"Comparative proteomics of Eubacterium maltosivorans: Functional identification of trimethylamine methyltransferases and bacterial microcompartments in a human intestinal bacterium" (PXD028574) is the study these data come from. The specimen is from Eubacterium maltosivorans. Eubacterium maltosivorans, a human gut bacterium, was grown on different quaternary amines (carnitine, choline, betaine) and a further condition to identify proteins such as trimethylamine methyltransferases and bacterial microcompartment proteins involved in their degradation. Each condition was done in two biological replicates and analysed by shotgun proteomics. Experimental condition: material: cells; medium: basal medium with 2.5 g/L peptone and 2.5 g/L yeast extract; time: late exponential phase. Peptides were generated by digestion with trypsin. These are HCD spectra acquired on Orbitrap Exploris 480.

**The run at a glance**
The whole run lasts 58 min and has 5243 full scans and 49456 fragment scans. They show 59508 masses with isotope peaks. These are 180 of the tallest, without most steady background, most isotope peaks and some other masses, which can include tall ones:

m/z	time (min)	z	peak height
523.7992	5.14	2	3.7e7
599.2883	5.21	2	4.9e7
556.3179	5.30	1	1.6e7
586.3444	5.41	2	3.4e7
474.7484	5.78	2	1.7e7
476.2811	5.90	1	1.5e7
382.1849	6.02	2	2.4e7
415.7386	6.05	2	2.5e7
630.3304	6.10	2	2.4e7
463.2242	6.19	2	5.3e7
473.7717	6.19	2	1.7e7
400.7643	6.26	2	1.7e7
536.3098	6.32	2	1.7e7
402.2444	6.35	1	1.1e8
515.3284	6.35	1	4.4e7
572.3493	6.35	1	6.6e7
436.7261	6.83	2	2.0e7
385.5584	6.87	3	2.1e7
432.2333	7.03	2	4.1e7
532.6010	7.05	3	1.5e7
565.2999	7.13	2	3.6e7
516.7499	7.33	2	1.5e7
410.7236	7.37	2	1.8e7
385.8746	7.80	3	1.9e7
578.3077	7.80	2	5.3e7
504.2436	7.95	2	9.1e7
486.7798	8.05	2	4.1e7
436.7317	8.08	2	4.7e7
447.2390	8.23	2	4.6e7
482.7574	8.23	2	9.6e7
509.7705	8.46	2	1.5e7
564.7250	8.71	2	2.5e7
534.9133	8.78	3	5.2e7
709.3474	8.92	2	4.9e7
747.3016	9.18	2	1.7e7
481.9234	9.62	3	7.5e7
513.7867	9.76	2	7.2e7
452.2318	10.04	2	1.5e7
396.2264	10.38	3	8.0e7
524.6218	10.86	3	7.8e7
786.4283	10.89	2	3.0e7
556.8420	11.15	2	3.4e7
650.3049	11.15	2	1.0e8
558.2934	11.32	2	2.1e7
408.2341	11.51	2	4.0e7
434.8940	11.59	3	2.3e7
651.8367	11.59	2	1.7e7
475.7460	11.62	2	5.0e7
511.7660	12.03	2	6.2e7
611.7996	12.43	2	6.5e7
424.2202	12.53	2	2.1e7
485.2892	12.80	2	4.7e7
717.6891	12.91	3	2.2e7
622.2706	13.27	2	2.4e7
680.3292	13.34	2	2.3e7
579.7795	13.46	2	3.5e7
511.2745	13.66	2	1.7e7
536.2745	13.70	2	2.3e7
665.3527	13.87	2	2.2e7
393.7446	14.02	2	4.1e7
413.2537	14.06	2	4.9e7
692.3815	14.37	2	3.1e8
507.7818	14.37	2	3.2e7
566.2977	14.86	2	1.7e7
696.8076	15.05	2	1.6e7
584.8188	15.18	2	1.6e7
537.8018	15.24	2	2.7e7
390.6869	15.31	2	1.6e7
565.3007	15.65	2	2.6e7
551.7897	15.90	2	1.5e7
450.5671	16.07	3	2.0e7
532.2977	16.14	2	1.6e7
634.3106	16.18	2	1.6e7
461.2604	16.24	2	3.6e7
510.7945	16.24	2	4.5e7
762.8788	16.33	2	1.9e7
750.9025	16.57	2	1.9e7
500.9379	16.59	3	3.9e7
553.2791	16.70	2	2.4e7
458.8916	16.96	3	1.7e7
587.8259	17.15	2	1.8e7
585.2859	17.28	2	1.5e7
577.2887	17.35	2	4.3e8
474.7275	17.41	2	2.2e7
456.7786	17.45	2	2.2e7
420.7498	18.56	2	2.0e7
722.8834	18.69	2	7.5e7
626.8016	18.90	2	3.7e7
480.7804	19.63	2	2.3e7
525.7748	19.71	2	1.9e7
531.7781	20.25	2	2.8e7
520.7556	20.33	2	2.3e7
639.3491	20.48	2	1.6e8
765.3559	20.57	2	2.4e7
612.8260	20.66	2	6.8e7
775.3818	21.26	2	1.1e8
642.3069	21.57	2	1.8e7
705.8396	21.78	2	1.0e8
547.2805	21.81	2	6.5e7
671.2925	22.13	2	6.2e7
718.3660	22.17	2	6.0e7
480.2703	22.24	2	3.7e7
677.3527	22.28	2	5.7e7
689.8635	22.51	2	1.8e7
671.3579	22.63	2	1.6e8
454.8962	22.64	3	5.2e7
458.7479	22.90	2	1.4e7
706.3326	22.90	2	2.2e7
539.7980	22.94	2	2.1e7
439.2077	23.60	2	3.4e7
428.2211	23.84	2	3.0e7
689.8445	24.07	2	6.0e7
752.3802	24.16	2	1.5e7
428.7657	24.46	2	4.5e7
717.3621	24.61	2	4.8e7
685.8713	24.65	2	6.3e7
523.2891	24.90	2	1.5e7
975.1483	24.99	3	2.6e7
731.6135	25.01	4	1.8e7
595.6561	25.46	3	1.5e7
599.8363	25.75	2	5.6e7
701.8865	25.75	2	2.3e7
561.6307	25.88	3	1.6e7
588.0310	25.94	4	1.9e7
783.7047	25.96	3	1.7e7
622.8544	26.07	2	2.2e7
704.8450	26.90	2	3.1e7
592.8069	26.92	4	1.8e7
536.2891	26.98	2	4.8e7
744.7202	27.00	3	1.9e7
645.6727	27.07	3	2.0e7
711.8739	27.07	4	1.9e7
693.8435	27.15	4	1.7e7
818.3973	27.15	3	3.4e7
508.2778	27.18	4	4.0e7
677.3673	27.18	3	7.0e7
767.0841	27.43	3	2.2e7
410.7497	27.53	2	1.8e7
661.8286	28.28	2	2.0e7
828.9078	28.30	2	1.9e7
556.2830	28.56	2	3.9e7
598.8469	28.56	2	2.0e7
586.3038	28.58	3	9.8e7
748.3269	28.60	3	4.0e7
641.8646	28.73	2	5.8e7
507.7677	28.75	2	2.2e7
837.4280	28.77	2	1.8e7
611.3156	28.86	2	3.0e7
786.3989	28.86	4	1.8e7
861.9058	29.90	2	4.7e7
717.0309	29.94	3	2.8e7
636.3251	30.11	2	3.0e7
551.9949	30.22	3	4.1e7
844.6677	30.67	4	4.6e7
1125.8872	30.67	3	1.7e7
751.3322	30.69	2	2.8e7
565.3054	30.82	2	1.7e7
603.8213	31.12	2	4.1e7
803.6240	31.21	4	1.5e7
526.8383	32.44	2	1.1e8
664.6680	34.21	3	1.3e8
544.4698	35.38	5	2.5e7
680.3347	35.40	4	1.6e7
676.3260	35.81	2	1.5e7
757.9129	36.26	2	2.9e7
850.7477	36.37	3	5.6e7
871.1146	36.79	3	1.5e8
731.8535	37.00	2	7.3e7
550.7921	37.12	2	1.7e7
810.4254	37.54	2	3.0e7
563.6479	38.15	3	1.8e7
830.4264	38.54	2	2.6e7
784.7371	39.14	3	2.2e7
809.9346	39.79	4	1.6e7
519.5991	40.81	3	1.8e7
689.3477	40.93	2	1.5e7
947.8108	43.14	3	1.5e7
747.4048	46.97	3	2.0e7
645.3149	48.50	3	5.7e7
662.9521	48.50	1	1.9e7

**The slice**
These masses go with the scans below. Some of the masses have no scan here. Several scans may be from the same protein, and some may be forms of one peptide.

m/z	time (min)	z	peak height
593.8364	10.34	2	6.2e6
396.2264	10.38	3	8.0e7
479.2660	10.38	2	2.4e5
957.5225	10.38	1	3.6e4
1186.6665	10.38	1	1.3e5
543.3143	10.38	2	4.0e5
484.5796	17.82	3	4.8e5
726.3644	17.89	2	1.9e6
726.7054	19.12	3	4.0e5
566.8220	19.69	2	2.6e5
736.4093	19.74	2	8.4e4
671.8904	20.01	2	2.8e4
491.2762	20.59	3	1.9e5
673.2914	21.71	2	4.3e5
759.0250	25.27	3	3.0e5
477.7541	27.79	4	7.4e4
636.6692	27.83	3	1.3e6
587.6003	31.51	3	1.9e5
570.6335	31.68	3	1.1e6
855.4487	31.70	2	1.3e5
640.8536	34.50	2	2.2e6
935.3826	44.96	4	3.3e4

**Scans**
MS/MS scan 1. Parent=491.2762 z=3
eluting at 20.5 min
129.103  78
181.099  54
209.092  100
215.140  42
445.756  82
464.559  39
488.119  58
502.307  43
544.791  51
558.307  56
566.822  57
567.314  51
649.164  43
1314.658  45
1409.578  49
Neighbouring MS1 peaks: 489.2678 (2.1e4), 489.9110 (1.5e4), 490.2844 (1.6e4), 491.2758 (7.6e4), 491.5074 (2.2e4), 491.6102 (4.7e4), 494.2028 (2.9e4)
Shortlist:
- EPIEIAASKAPAFK (60%)
- another sequence or form (40%)
Protein: HU family DNA-binding protein (CPZ25_009200, A0A4P9C9X5), if the peptide is right
Annotation: [(129.103, "y1-H2O+"), (209.092, "b2-H2O+"), (445.756, "y9++"), (502.307, "y10++"), (558.307, "y11-NH3++"), (566.822, "y11++")]

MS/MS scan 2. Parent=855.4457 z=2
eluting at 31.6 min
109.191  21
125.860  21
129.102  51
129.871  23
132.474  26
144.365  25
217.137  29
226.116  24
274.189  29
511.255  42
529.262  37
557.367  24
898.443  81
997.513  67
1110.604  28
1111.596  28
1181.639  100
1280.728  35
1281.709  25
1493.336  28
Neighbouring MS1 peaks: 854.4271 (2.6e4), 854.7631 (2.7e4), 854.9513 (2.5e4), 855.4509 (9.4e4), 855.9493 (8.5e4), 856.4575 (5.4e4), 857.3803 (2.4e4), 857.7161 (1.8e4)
Shortlist:
- EGDKVALVGFGTFDVR (90%)
Protein: HU family DNA-binding protein (CPZ25_009200, A0A4P9C9X5)
Annotation: [(274.189, "y2+"), (511.255, "b5-H2O+"), (529.262, "b5+"), (898.443, "y8+"), (997.513, "y9+"), (1110.604, "y10+"), (1181.639, "y11+")]

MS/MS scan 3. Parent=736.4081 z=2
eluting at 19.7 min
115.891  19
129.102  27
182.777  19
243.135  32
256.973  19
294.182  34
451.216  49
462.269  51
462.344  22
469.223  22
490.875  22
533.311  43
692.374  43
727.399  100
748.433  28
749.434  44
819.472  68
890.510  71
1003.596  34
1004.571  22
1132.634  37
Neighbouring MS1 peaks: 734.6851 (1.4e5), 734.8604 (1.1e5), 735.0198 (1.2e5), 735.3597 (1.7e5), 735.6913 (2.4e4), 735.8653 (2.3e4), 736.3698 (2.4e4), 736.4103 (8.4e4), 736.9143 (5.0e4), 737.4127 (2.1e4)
Shortlist:
- EPIEIAASKAPAFK (99%)
Protein: HU family DNA-binding protein (CPZ25_009200, A0A4P9C9X5)
Annotation: [(129.102, "y1-H2O+"), (243.135, "internal-IE"), (294.182, "y2+"), (451.216, "b4-H2O+"), (462.269, "y4+"), (469.223, "b4+"), (533.311, "y5+"), (727.399, "precursor-H2O++"), (748.433, "y7+"), (819.472, "y8+"), (890.510, "y9+"), (1003.596, "y10+"), (1132.634, "y11+")]

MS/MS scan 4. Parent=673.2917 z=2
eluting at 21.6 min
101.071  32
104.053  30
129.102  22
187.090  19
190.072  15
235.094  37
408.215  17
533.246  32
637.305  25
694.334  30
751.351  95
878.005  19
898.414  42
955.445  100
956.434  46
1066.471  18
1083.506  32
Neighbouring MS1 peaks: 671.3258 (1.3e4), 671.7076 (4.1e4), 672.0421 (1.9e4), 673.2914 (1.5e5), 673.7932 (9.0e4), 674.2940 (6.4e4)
Shortlist:
- MMQGFGGGFNSGR (99%)
Protein: C_GCAxxG_C_C family protein (CPZ25_007970, A0A4P9C749)
Annotation: [(101.071, "imm Q"), (104.053, "imm M"), (235.094, "a2+"), (533.246, "y11-H2O++"), (637.305, "y6+"), (694.334, "y7+"), (751.351, "y8+"), (898.414, "y9+"), (955.445, "y10+"), (1066.471, "y11-NH3+"), (1083.506, "y11+")]

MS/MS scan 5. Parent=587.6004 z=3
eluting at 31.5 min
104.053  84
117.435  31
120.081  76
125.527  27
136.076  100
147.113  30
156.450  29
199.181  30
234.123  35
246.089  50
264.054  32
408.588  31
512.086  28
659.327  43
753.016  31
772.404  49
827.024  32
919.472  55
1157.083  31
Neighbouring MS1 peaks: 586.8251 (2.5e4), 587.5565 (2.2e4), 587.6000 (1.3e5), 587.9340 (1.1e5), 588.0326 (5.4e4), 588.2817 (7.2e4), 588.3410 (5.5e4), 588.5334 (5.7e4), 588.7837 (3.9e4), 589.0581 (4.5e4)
Shortlist:
- MNFNDGYFLNNFHK (90%)
Protein: Uncharacterized protein (CPZ25_000375, A0A4P9C3B2)
Annotation: [(104.053, "imm M"), (120.081, "imm F"), (136.076, "imm Y"), (147.113, "y1+"), (246.089, "b2+"), (659.327, "y5+"), (772.404, "y6+"), (919.472, "y7+")]

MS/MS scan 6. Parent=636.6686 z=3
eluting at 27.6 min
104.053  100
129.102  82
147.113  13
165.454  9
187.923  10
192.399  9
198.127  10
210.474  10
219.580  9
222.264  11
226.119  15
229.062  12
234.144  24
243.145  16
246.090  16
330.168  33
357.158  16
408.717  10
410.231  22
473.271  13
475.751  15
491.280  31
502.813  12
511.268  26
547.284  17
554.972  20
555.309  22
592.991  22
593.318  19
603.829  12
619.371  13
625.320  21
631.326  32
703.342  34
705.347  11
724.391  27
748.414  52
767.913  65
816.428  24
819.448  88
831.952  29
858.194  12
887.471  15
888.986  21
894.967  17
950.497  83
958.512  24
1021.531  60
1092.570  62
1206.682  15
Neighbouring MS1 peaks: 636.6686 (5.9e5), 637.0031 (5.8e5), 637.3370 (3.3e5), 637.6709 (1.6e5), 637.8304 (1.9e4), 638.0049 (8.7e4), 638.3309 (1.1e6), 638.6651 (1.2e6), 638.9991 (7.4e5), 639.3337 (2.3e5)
Shortlist:
- MNKSELIAAMAEKSGLSK (99%)
Protein: HU family DNA-binding protein (CPZ25_009200, A0A4P9C9X5)
Annotation: [(104.053, "imm M"), (129.102, "y1-H2O+"), (147.113, "y1+"), (229.062, "b2-NH3+"), (234.144, "y2+"), (243.145, "internal-NK"), (246.090, "b2+"), (330.168, "internal-SEL"), (357.158, "b3-NH3+"), (408.717, "b7++"), (410.231, "y8++"), (473.271, "y5-H2O+"), (475.751, "y9++"), (491.280, "y5+"), (511.268, "y10++"), (554.972, "y16+++"), (555.309, "y16+++ M+1"), (592.991, "y17+++"), (619.371, "y6+"), (703.342, "b6+"), (724.391, "y14++"), (748.414, "y7+"), (767.913, "y15++"), (816.428, "b7+"), (819.448, "y8+"), (831.952, "y16++"), (887.471, "b8+"), (888.986, "y17++"), (950.497, "y9+"), (958.512, "b9+"), (1021.531, "y10+"), (1092.570, "y11+")]

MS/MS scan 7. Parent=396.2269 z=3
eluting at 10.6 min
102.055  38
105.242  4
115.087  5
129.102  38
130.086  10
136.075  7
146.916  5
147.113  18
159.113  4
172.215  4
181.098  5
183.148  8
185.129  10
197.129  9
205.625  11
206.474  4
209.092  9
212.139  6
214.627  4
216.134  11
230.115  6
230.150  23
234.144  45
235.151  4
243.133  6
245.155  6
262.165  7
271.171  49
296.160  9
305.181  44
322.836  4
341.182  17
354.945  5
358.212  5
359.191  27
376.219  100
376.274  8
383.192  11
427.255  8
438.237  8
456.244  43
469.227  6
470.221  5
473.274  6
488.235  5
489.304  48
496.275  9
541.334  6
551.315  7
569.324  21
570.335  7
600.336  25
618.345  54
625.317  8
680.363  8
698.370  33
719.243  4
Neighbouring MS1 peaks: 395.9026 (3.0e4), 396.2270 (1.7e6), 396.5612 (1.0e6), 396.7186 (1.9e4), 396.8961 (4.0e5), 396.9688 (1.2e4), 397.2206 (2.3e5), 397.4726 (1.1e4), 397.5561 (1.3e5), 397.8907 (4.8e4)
Shortlist:
- TKEPIEIAASK (99%)
Protein: HU family DNA-binding protein (CPZ25_009200, A0A4P9C9X5)
Annotation: [(102.055, "imm E"), (129.102, "y1-H2O+"), (130.086, "y1-NH3+"), (147.113, "y1+"), (185.129, "internal-IA"), (212.139, "b2-H2O+"), (216.134, "y2-H2O+"), (230.115, "internal-AAS"), (230.150, "b2+"), (234.144, "y2+"), (243.133, "internal-IE"), (245.155, "y5++"), (305.181, "y3+"), (341.182, "b3-H2O+"), (358.212, "y4-H2O+"), (359.191, "b3+"), (376.219, "y4+"), (427.255, "internal-IEIA"), (438.237, "b4-H2O+"), (456.244, "b4+"), (469.227, "internal-EPIE"), (489.304, "y5+"), (541.334, "a5+"), (551.315, "b5-H2O+"), (569.324, "b5+"), (600.336, "y6-H2O+"), (618.345, "y6+"), (680.363, "b6-H2O+"), (698.370, "b6+")]

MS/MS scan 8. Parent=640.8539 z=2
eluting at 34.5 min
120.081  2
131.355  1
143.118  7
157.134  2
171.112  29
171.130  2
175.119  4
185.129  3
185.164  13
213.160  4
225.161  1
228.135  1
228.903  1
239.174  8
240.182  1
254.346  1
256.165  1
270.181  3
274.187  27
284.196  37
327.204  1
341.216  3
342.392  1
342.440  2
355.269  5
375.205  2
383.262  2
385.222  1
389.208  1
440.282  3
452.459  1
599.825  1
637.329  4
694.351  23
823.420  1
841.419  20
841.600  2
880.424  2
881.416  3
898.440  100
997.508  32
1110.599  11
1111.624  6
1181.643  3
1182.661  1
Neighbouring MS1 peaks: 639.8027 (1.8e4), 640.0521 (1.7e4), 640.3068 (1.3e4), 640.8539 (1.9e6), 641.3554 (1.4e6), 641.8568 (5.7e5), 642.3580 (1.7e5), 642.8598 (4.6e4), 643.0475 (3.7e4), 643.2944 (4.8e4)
Relative to scan 2, this peptide measures about 429.18 Da lighter. The peaks in common include scan 2's y2+, y8+, y9+ and y10+.
Shortlist:
- VALVGFGTFDVR (99%)
Protein: HU family DNA-binding protein (CPZ25_009200, A0A4P9C9X5)
Annotation: [(120.081, "imm F"), (143.118, "a2+"), (157.134, "internal-AL-CO"), (171.112, "b2+"), (175.119, "y1+"), (185.129, "internal-AL"), (185.164, "internal-LV-CO"), (213.160, "internal-LV"), (270.181, "internal-LVG"), (274.187, "y2+"), (284.196, "b3+"), (341.216, "internal-ALVG"), (355.269, "a4+"), (383.262, "b4+"), (440.282, "b5+"), (637.329, "y5+"), (694.351, "y6+"), (841.419, "y7+"), (880.424, "y8-H2O+"), (881.416, "y8-NH3+"), (898.440, "y8+"), (997.508, "y9+"), (1110.599, "y10+")]

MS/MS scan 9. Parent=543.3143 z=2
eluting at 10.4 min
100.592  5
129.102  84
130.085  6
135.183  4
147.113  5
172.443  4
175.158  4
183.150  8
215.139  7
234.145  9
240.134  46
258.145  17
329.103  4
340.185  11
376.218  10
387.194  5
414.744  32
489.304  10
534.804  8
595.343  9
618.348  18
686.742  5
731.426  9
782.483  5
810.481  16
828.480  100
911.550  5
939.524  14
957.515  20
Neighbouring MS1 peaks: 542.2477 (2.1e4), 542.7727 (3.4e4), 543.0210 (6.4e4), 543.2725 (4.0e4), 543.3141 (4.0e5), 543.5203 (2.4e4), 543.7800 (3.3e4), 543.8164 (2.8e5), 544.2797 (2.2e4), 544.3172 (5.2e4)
Relative to scan 7, the neutral mass is about 101.04 Da lighter. The peaks in common include that scan's y1+, y2+, y4+, y5+ and y6+. Shifted by that mass: that scan's b3+ to 258.145 (b2+ here).
Shortlist:
- KEPIEIAASK (99%)
Protein: HU family DNA-binding protein (CPZ25_009200, A0A4P9C9X5)
Annotation: [(129.102, "y1-H2O+"), (130.085, "y1-NH3+"), (147.113, "y1+"), (234.145, "y2+"), (240.134, "b2-H2O+"), (258.145, "b2+"), (340.185, "internal-EPI"), (376.218, "y4+"), (414.744, "y8++"), (489.304, "y5+"), (534.804, "precursor-NH3++"), (595.343, "internal-PIEIAA"), (618.348, "y6+"), (731.426, "y7+"), (810.481, "y8-H2O+"), (828.480, "y8+"), (939.524, "b9+"), (957.515, "y9+")]

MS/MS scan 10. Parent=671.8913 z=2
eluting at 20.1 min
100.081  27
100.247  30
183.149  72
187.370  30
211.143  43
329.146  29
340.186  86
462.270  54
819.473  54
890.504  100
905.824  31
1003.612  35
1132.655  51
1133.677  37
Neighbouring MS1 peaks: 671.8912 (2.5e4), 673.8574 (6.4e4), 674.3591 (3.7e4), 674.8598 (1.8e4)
Against scan 3, this peptide measures about 129.03 Da lighter. The peaks in common include scan 3's y4+, y8+ and y9+. Moved by the same mass: that scan's b4+ to 340.186 (b3+ here).
Shortlist:
- PIEIAASKAPAFK (90%)
Protein: HU family DNA-binding protein (CPZ25_009200, A0A4P9C9X5)
Annotation: [(183.149, "a2+"), (211.143, "b2+"), (340.186, "b3+"), (462.270, "y4+"), (819.473, "y8+"), (890.504, "y9+")]

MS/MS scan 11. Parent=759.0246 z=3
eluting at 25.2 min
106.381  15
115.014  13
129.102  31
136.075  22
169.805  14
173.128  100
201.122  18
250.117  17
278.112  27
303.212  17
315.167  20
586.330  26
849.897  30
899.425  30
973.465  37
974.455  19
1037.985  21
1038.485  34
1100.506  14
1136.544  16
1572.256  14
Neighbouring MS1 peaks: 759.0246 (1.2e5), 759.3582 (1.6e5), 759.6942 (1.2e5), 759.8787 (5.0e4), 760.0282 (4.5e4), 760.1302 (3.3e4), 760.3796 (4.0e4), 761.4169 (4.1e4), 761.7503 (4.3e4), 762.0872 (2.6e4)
Shortlist:
- SINYVDVYNAYGSDQPADKR (90%)
Protein: C_GCAxxG_C_C family protein (CPZ25_007970, A0A4P9C749)
Annotation: [(136.075, "imm Y"), (173.128, "a2+"), (201.122, "b2+"), (250.117, "internal-NY-CO"), (278.112, "internal-NY"), (303.212, "y2+"), (315.167, "b3+"), (586.330, "y5+"), (849.897, "y15++"), (899.425, "y16++"), (973.465, "y9+"), (1037.985, "y18++"), (1038.485, "y18++ M+1"), (1136.544, "y10+")]

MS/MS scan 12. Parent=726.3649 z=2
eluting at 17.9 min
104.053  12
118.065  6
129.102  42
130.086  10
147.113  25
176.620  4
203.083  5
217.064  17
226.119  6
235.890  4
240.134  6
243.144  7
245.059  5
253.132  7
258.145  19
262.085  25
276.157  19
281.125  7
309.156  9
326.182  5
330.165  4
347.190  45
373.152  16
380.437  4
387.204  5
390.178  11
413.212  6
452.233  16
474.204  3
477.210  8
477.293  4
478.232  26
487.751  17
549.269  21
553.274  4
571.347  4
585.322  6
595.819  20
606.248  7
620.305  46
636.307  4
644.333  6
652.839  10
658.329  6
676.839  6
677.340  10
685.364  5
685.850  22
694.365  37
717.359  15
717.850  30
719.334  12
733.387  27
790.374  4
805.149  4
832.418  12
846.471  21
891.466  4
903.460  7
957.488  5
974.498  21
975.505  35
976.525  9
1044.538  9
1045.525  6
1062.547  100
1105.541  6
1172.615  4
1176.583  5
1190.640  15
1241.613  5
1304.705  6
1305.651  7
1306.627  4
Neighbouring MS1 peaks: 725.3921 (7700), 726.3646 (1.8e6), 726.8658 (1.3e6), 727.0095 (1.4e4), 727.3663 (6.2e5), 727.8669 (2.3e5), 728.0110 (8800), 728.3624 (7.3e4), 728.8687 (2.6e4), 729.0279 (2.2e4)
Shortlist:
- M(ox)NKSELIAAMAEK (99%)
Protein: HU family DNA-binding protein (CPZ25_009200, A0A4P9C9X5)
Annotation: [(104.053, "imm M"), (129.102, "y1-H2O+"), (130.086, "y1-NH3+"), (147.113, "y1+"), (203.083, "internal-AM"), (243.144, "internal-NK"), (245.059, "b2-NH3+"), (258.145, "y2-H2O+"), (262.085, "b2+"), (276.157, "y2+"), (326.182, "b3-CH4SO+"), (330.165, "y3-NH3+"), (347.190, "y3+"), (373.152, "b3-NH3+"), (387.204, "internal-IAAM"), (390.178, "b3+"), (413.212, "b4-CH4SO+"), (452.233, "b8++"), (477.210, "b4+"), (478.232, "y4+"), (487.751, "b9++"), (549.269, "y5+"), (553.274, "b10++"), (595.819, "y11++"), (606.248, "b5+"), (620.305, "y6+"), (644.333, "y12-NH3++"), (652.839, "y12++"), (694.365, "precursor-CH4SO++"), (717.359, "precursor-H2O++"), (717.850, "precursor-NH3++"), (719.334, "b6+"), (733.387, "y7+"), (832.418, "b7+"), (846.471, "y8+"), (903.460, "b8+"), (974.498, "b9+"), (975.505, "y9+"), (1044.538, "y10-H2O+"), (1045.525, "y10-NH3+"), (1062.547, "y10+"), (1105.541, "b10+"), (1172.615, "y11-H2O+"), (1176.583, "b11+"), (1190.640, "y11+"), (1241.613, "b12-CH4SO+"), (1304.705, "y12+")]

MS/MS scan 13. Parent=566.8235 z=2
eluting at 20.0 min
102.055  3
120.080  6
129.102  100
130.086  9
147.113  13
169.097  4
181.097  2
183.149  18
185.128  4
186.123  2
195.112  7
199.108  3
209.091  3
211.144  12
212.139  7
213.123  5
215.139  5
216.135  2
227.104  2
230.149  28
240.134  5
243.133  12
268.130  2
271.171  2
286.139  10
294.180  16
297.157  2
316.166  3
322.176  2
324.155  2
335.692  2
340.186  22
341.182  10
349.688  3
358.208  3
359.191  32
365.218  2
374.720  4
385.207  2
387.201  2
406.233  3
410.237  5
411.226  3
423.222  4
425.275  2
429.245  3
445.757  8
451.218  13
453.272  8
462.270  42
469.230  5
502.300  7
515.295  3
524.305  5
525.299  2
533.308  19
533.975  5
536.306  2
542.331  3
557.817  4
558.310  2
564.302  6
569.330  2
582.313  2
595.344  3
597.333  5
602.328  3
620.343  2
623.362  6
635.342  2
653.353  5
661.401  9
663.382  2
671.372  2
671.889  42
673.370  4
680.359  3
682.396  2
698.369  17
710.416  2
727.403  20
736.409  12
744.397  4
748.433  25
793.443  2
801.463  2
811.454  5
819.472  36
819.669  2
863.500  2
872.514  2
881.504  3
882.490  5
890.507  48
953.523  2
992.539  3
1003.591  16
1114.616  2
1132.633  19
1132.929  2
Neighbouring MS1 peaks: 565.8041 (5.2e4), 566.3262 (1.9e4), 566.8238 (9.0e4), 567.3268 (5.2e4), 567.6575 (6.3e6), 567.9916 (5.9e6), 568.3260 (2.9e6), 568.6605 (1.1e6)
Compared with scan 10, this peptide measures about 210.14 Da lighter. Shared peaks include that scan's y4+, y8+ and y9+.
Shortlist:
- EIAASKAPAFK (99%)
Protein: HU family DNA-binding protein (CPZ25_009200, A0A4P9C9X5)
Annotation: [(102.055, "a1+"), (120.080, "imm F"), (129.102, "y1-H2O+"), (130.086, "y1-NH3+"), (147.113, "y1+"), (215.139, "a2+"), (240.134, "internal-APA"), (243.133, "b2+"), (294.180, "y2+"), (316.166, "internal-PAF"), (358.208, "internal-AASK"), (365.218, "y3+"), (374.720, "y7++"), (385.207, "b4+"), (387.201, "internal-APAF"), (410.237, "y8++"), (411.226, "b9-H2O++"), (445.757, "y9++"), (462.270, "y4+"), (502.300, "y10++"), (533.308, "y5+"), (557.817, "precursor-H2O++"), (558.310, "precursor-NH3++"), (661.401, "y6+"), (671.372, "b7+"), (748.433, "y7+"), (801.463, "y8-H2O+"), (819.472, "y8+"), (890.507, "y9+"), (1003.591, "y10+"), (1132.633, "precursor+")]

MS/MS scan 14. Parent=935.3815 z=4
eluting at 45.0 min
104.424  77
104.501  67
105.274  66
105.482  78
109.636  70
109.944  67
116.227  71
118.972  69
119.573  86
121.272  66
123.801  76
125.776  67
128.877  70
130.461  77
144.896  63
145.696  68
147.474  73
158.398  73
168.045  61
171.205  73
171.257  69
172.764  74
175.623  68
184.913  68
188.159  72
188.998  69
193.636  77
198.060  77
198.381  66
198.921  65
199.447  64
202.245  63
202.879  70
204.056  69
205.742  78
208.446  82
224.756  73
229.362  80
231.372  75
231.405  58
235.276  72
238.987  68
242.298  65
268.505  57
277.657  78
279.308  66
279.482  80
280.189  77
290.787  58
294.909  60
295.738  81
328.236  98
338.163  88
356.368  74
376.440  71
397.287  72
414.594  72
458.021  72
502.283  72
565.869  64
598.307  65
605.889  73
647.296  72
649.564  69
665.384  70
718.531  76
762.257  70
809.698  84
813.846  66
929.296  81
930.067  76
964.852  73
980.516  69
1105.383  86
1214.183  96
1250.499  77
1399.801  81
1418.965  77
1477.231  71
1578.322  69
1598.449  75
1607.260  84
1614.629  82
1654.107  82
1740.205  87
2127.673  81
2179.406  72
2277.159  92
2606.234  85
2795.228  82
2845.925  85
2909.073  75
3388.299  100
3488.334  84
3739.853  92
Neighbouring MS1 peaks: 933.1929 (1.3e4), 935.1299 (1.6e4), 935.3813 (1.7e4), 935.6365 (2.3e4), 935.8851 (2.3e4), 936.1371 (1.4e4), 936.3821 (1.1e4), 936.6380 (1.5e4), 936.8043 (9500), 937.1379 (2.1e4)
Shortlist: not identified

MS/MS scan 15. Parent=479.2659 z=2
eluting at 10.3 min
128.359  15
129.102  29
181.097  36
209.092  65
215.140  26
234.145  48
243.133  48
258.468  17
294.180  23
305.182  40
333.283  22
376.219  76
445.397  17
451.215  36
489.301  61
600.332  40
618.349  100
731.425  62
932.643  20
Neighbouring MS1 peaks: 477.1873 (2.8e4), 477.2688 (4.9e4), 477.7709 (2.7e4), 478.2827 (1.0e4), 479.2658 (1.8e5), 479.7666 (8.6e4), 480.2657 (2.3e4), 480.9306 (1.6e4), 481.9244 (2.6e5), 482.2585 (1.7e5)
Against scan 9, the neutral mass is about 128.10 Da lighter. Recurring here: scan 9's y2+, y4+, y5+, y6+ and y7+.
Shortlist:
- EPIEIAASK (99%)
Protein: HU family DNA-binding protein (CPZ25_009200, A0A4P9C9X5)
Annotation: [(129.102, "y1-H2O+"), (209.092, "b2-H2O+"), (215.140, "internal-IE-CO"), (234.145, "y2+"), (243.133, "internal-IE"), (305.182, "y3+"), (376.219, "y4+"), (451.215, "b4-H2O+"), (489.301, "y5+"), (600.332, "y6-H2O+"), (618.349, "y6+"), (731.425, "y7+")]

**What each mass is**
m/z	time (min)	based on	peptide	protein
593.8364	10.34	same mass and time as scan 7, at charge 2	TKEPIEIAASK	HU family DNA-binding protein (A0A4P9C9X5)
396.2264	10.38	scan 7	TKEPIEIAASK	HU family DNA-binding protein (A0A4P9C9X5)
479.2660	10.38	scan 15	EPIEIAASK	HU family DNA-binding protein (A0A4P9C9X5)
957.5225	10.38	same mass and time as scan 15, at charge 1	EPIEIAASK	HU family DNA-binding protein (A0A4P9C9X5)
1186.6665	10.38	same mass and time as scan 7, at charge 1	TKEPIEIAASK	HU family DNA-binding protein (A0A4P9C9X5)
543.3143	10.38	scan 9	KEPIEIAASK	HU family DNA-binding protein (A0A4P9C9X5)
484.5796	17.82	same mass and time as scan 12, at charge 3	M(ox)NKSELIAAMAEK	HU family DNA-binding protein (A0A4P9C9X5)
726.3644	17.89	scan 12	M(ox)NKSELIAAMAEK	HU family DNA-binding protein (A0A4P9C9X5)
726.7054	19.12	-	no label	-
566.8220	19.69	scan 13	EIAASKAPAFK	HU family DNA-binding protein (A0A4P9C9X5)
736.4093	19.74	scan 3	EPIEIAASKAPAFK	HU family DNA-binding protein (A0A4P9C9X5)
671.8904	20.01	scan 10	PIEIAASKAPAFK	HU family DNA-binding protein (A0A4P9C9X5)
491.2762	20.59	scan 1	EPIEIAASKAPAFK (uncertain)	HU family DNA-binding protein (A0A4P9C9X5), if the peptide is right
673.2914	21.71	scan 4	MMQGFGGGFNSGR	C_GCAxxG_C_C family protein (A0A4P9C749)
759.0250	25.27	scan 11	SINYVDVYNAYGSDQPADKR	C_GCAxxG_C_C family protein (A0A4P9C749)
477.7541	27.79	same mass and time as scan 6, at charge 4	MNKSELIAAMAEKSGLSK	HU family DNA-binding protein (A0A4P9C9X5)
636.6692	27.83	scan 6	MNKSELIAAMAEKSGLSK	HU family DNA-binding protein (A0A4P9C9X5)
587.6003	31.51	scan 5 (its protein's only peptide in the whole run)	MNFNDGYFLNNFHK	Uncharacterized protein (A0A4P9C3B2) (rests on one peptide)
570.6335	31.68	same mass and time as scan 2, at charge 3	EGDKVALVGFGTFDVR	HU family DNA-binding protein (A0A4P9C9X5)
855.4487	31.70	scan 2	EGDKVALVGFGTFDVR	HU family DNA-binding protein (A0A4P9C9X5)
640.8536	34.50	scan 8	VALVGFGTFDVR	HU family DNA-binding protein (A0A4P9C9X5)
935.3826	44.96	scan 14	no label	-

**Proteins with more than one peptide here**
- Scans 2, 3, 6, 7, 8, 9, 10, 12, 13 and 15: 10 peptides of HU family DNA-binding protein (CPZ25_009200, A0A4P9C9X5). These scans cover residues 1-18, 38-53 and 65-80 of its 91 residues. Scan 1 may belong here too.
- Scans 4 and 11: 2 peptides of C_GCAxxG_C_C family protein (CPZ25_007970, A0A4P9C749). These scans cover residues 2-21 and 51-63 of its 146 residues.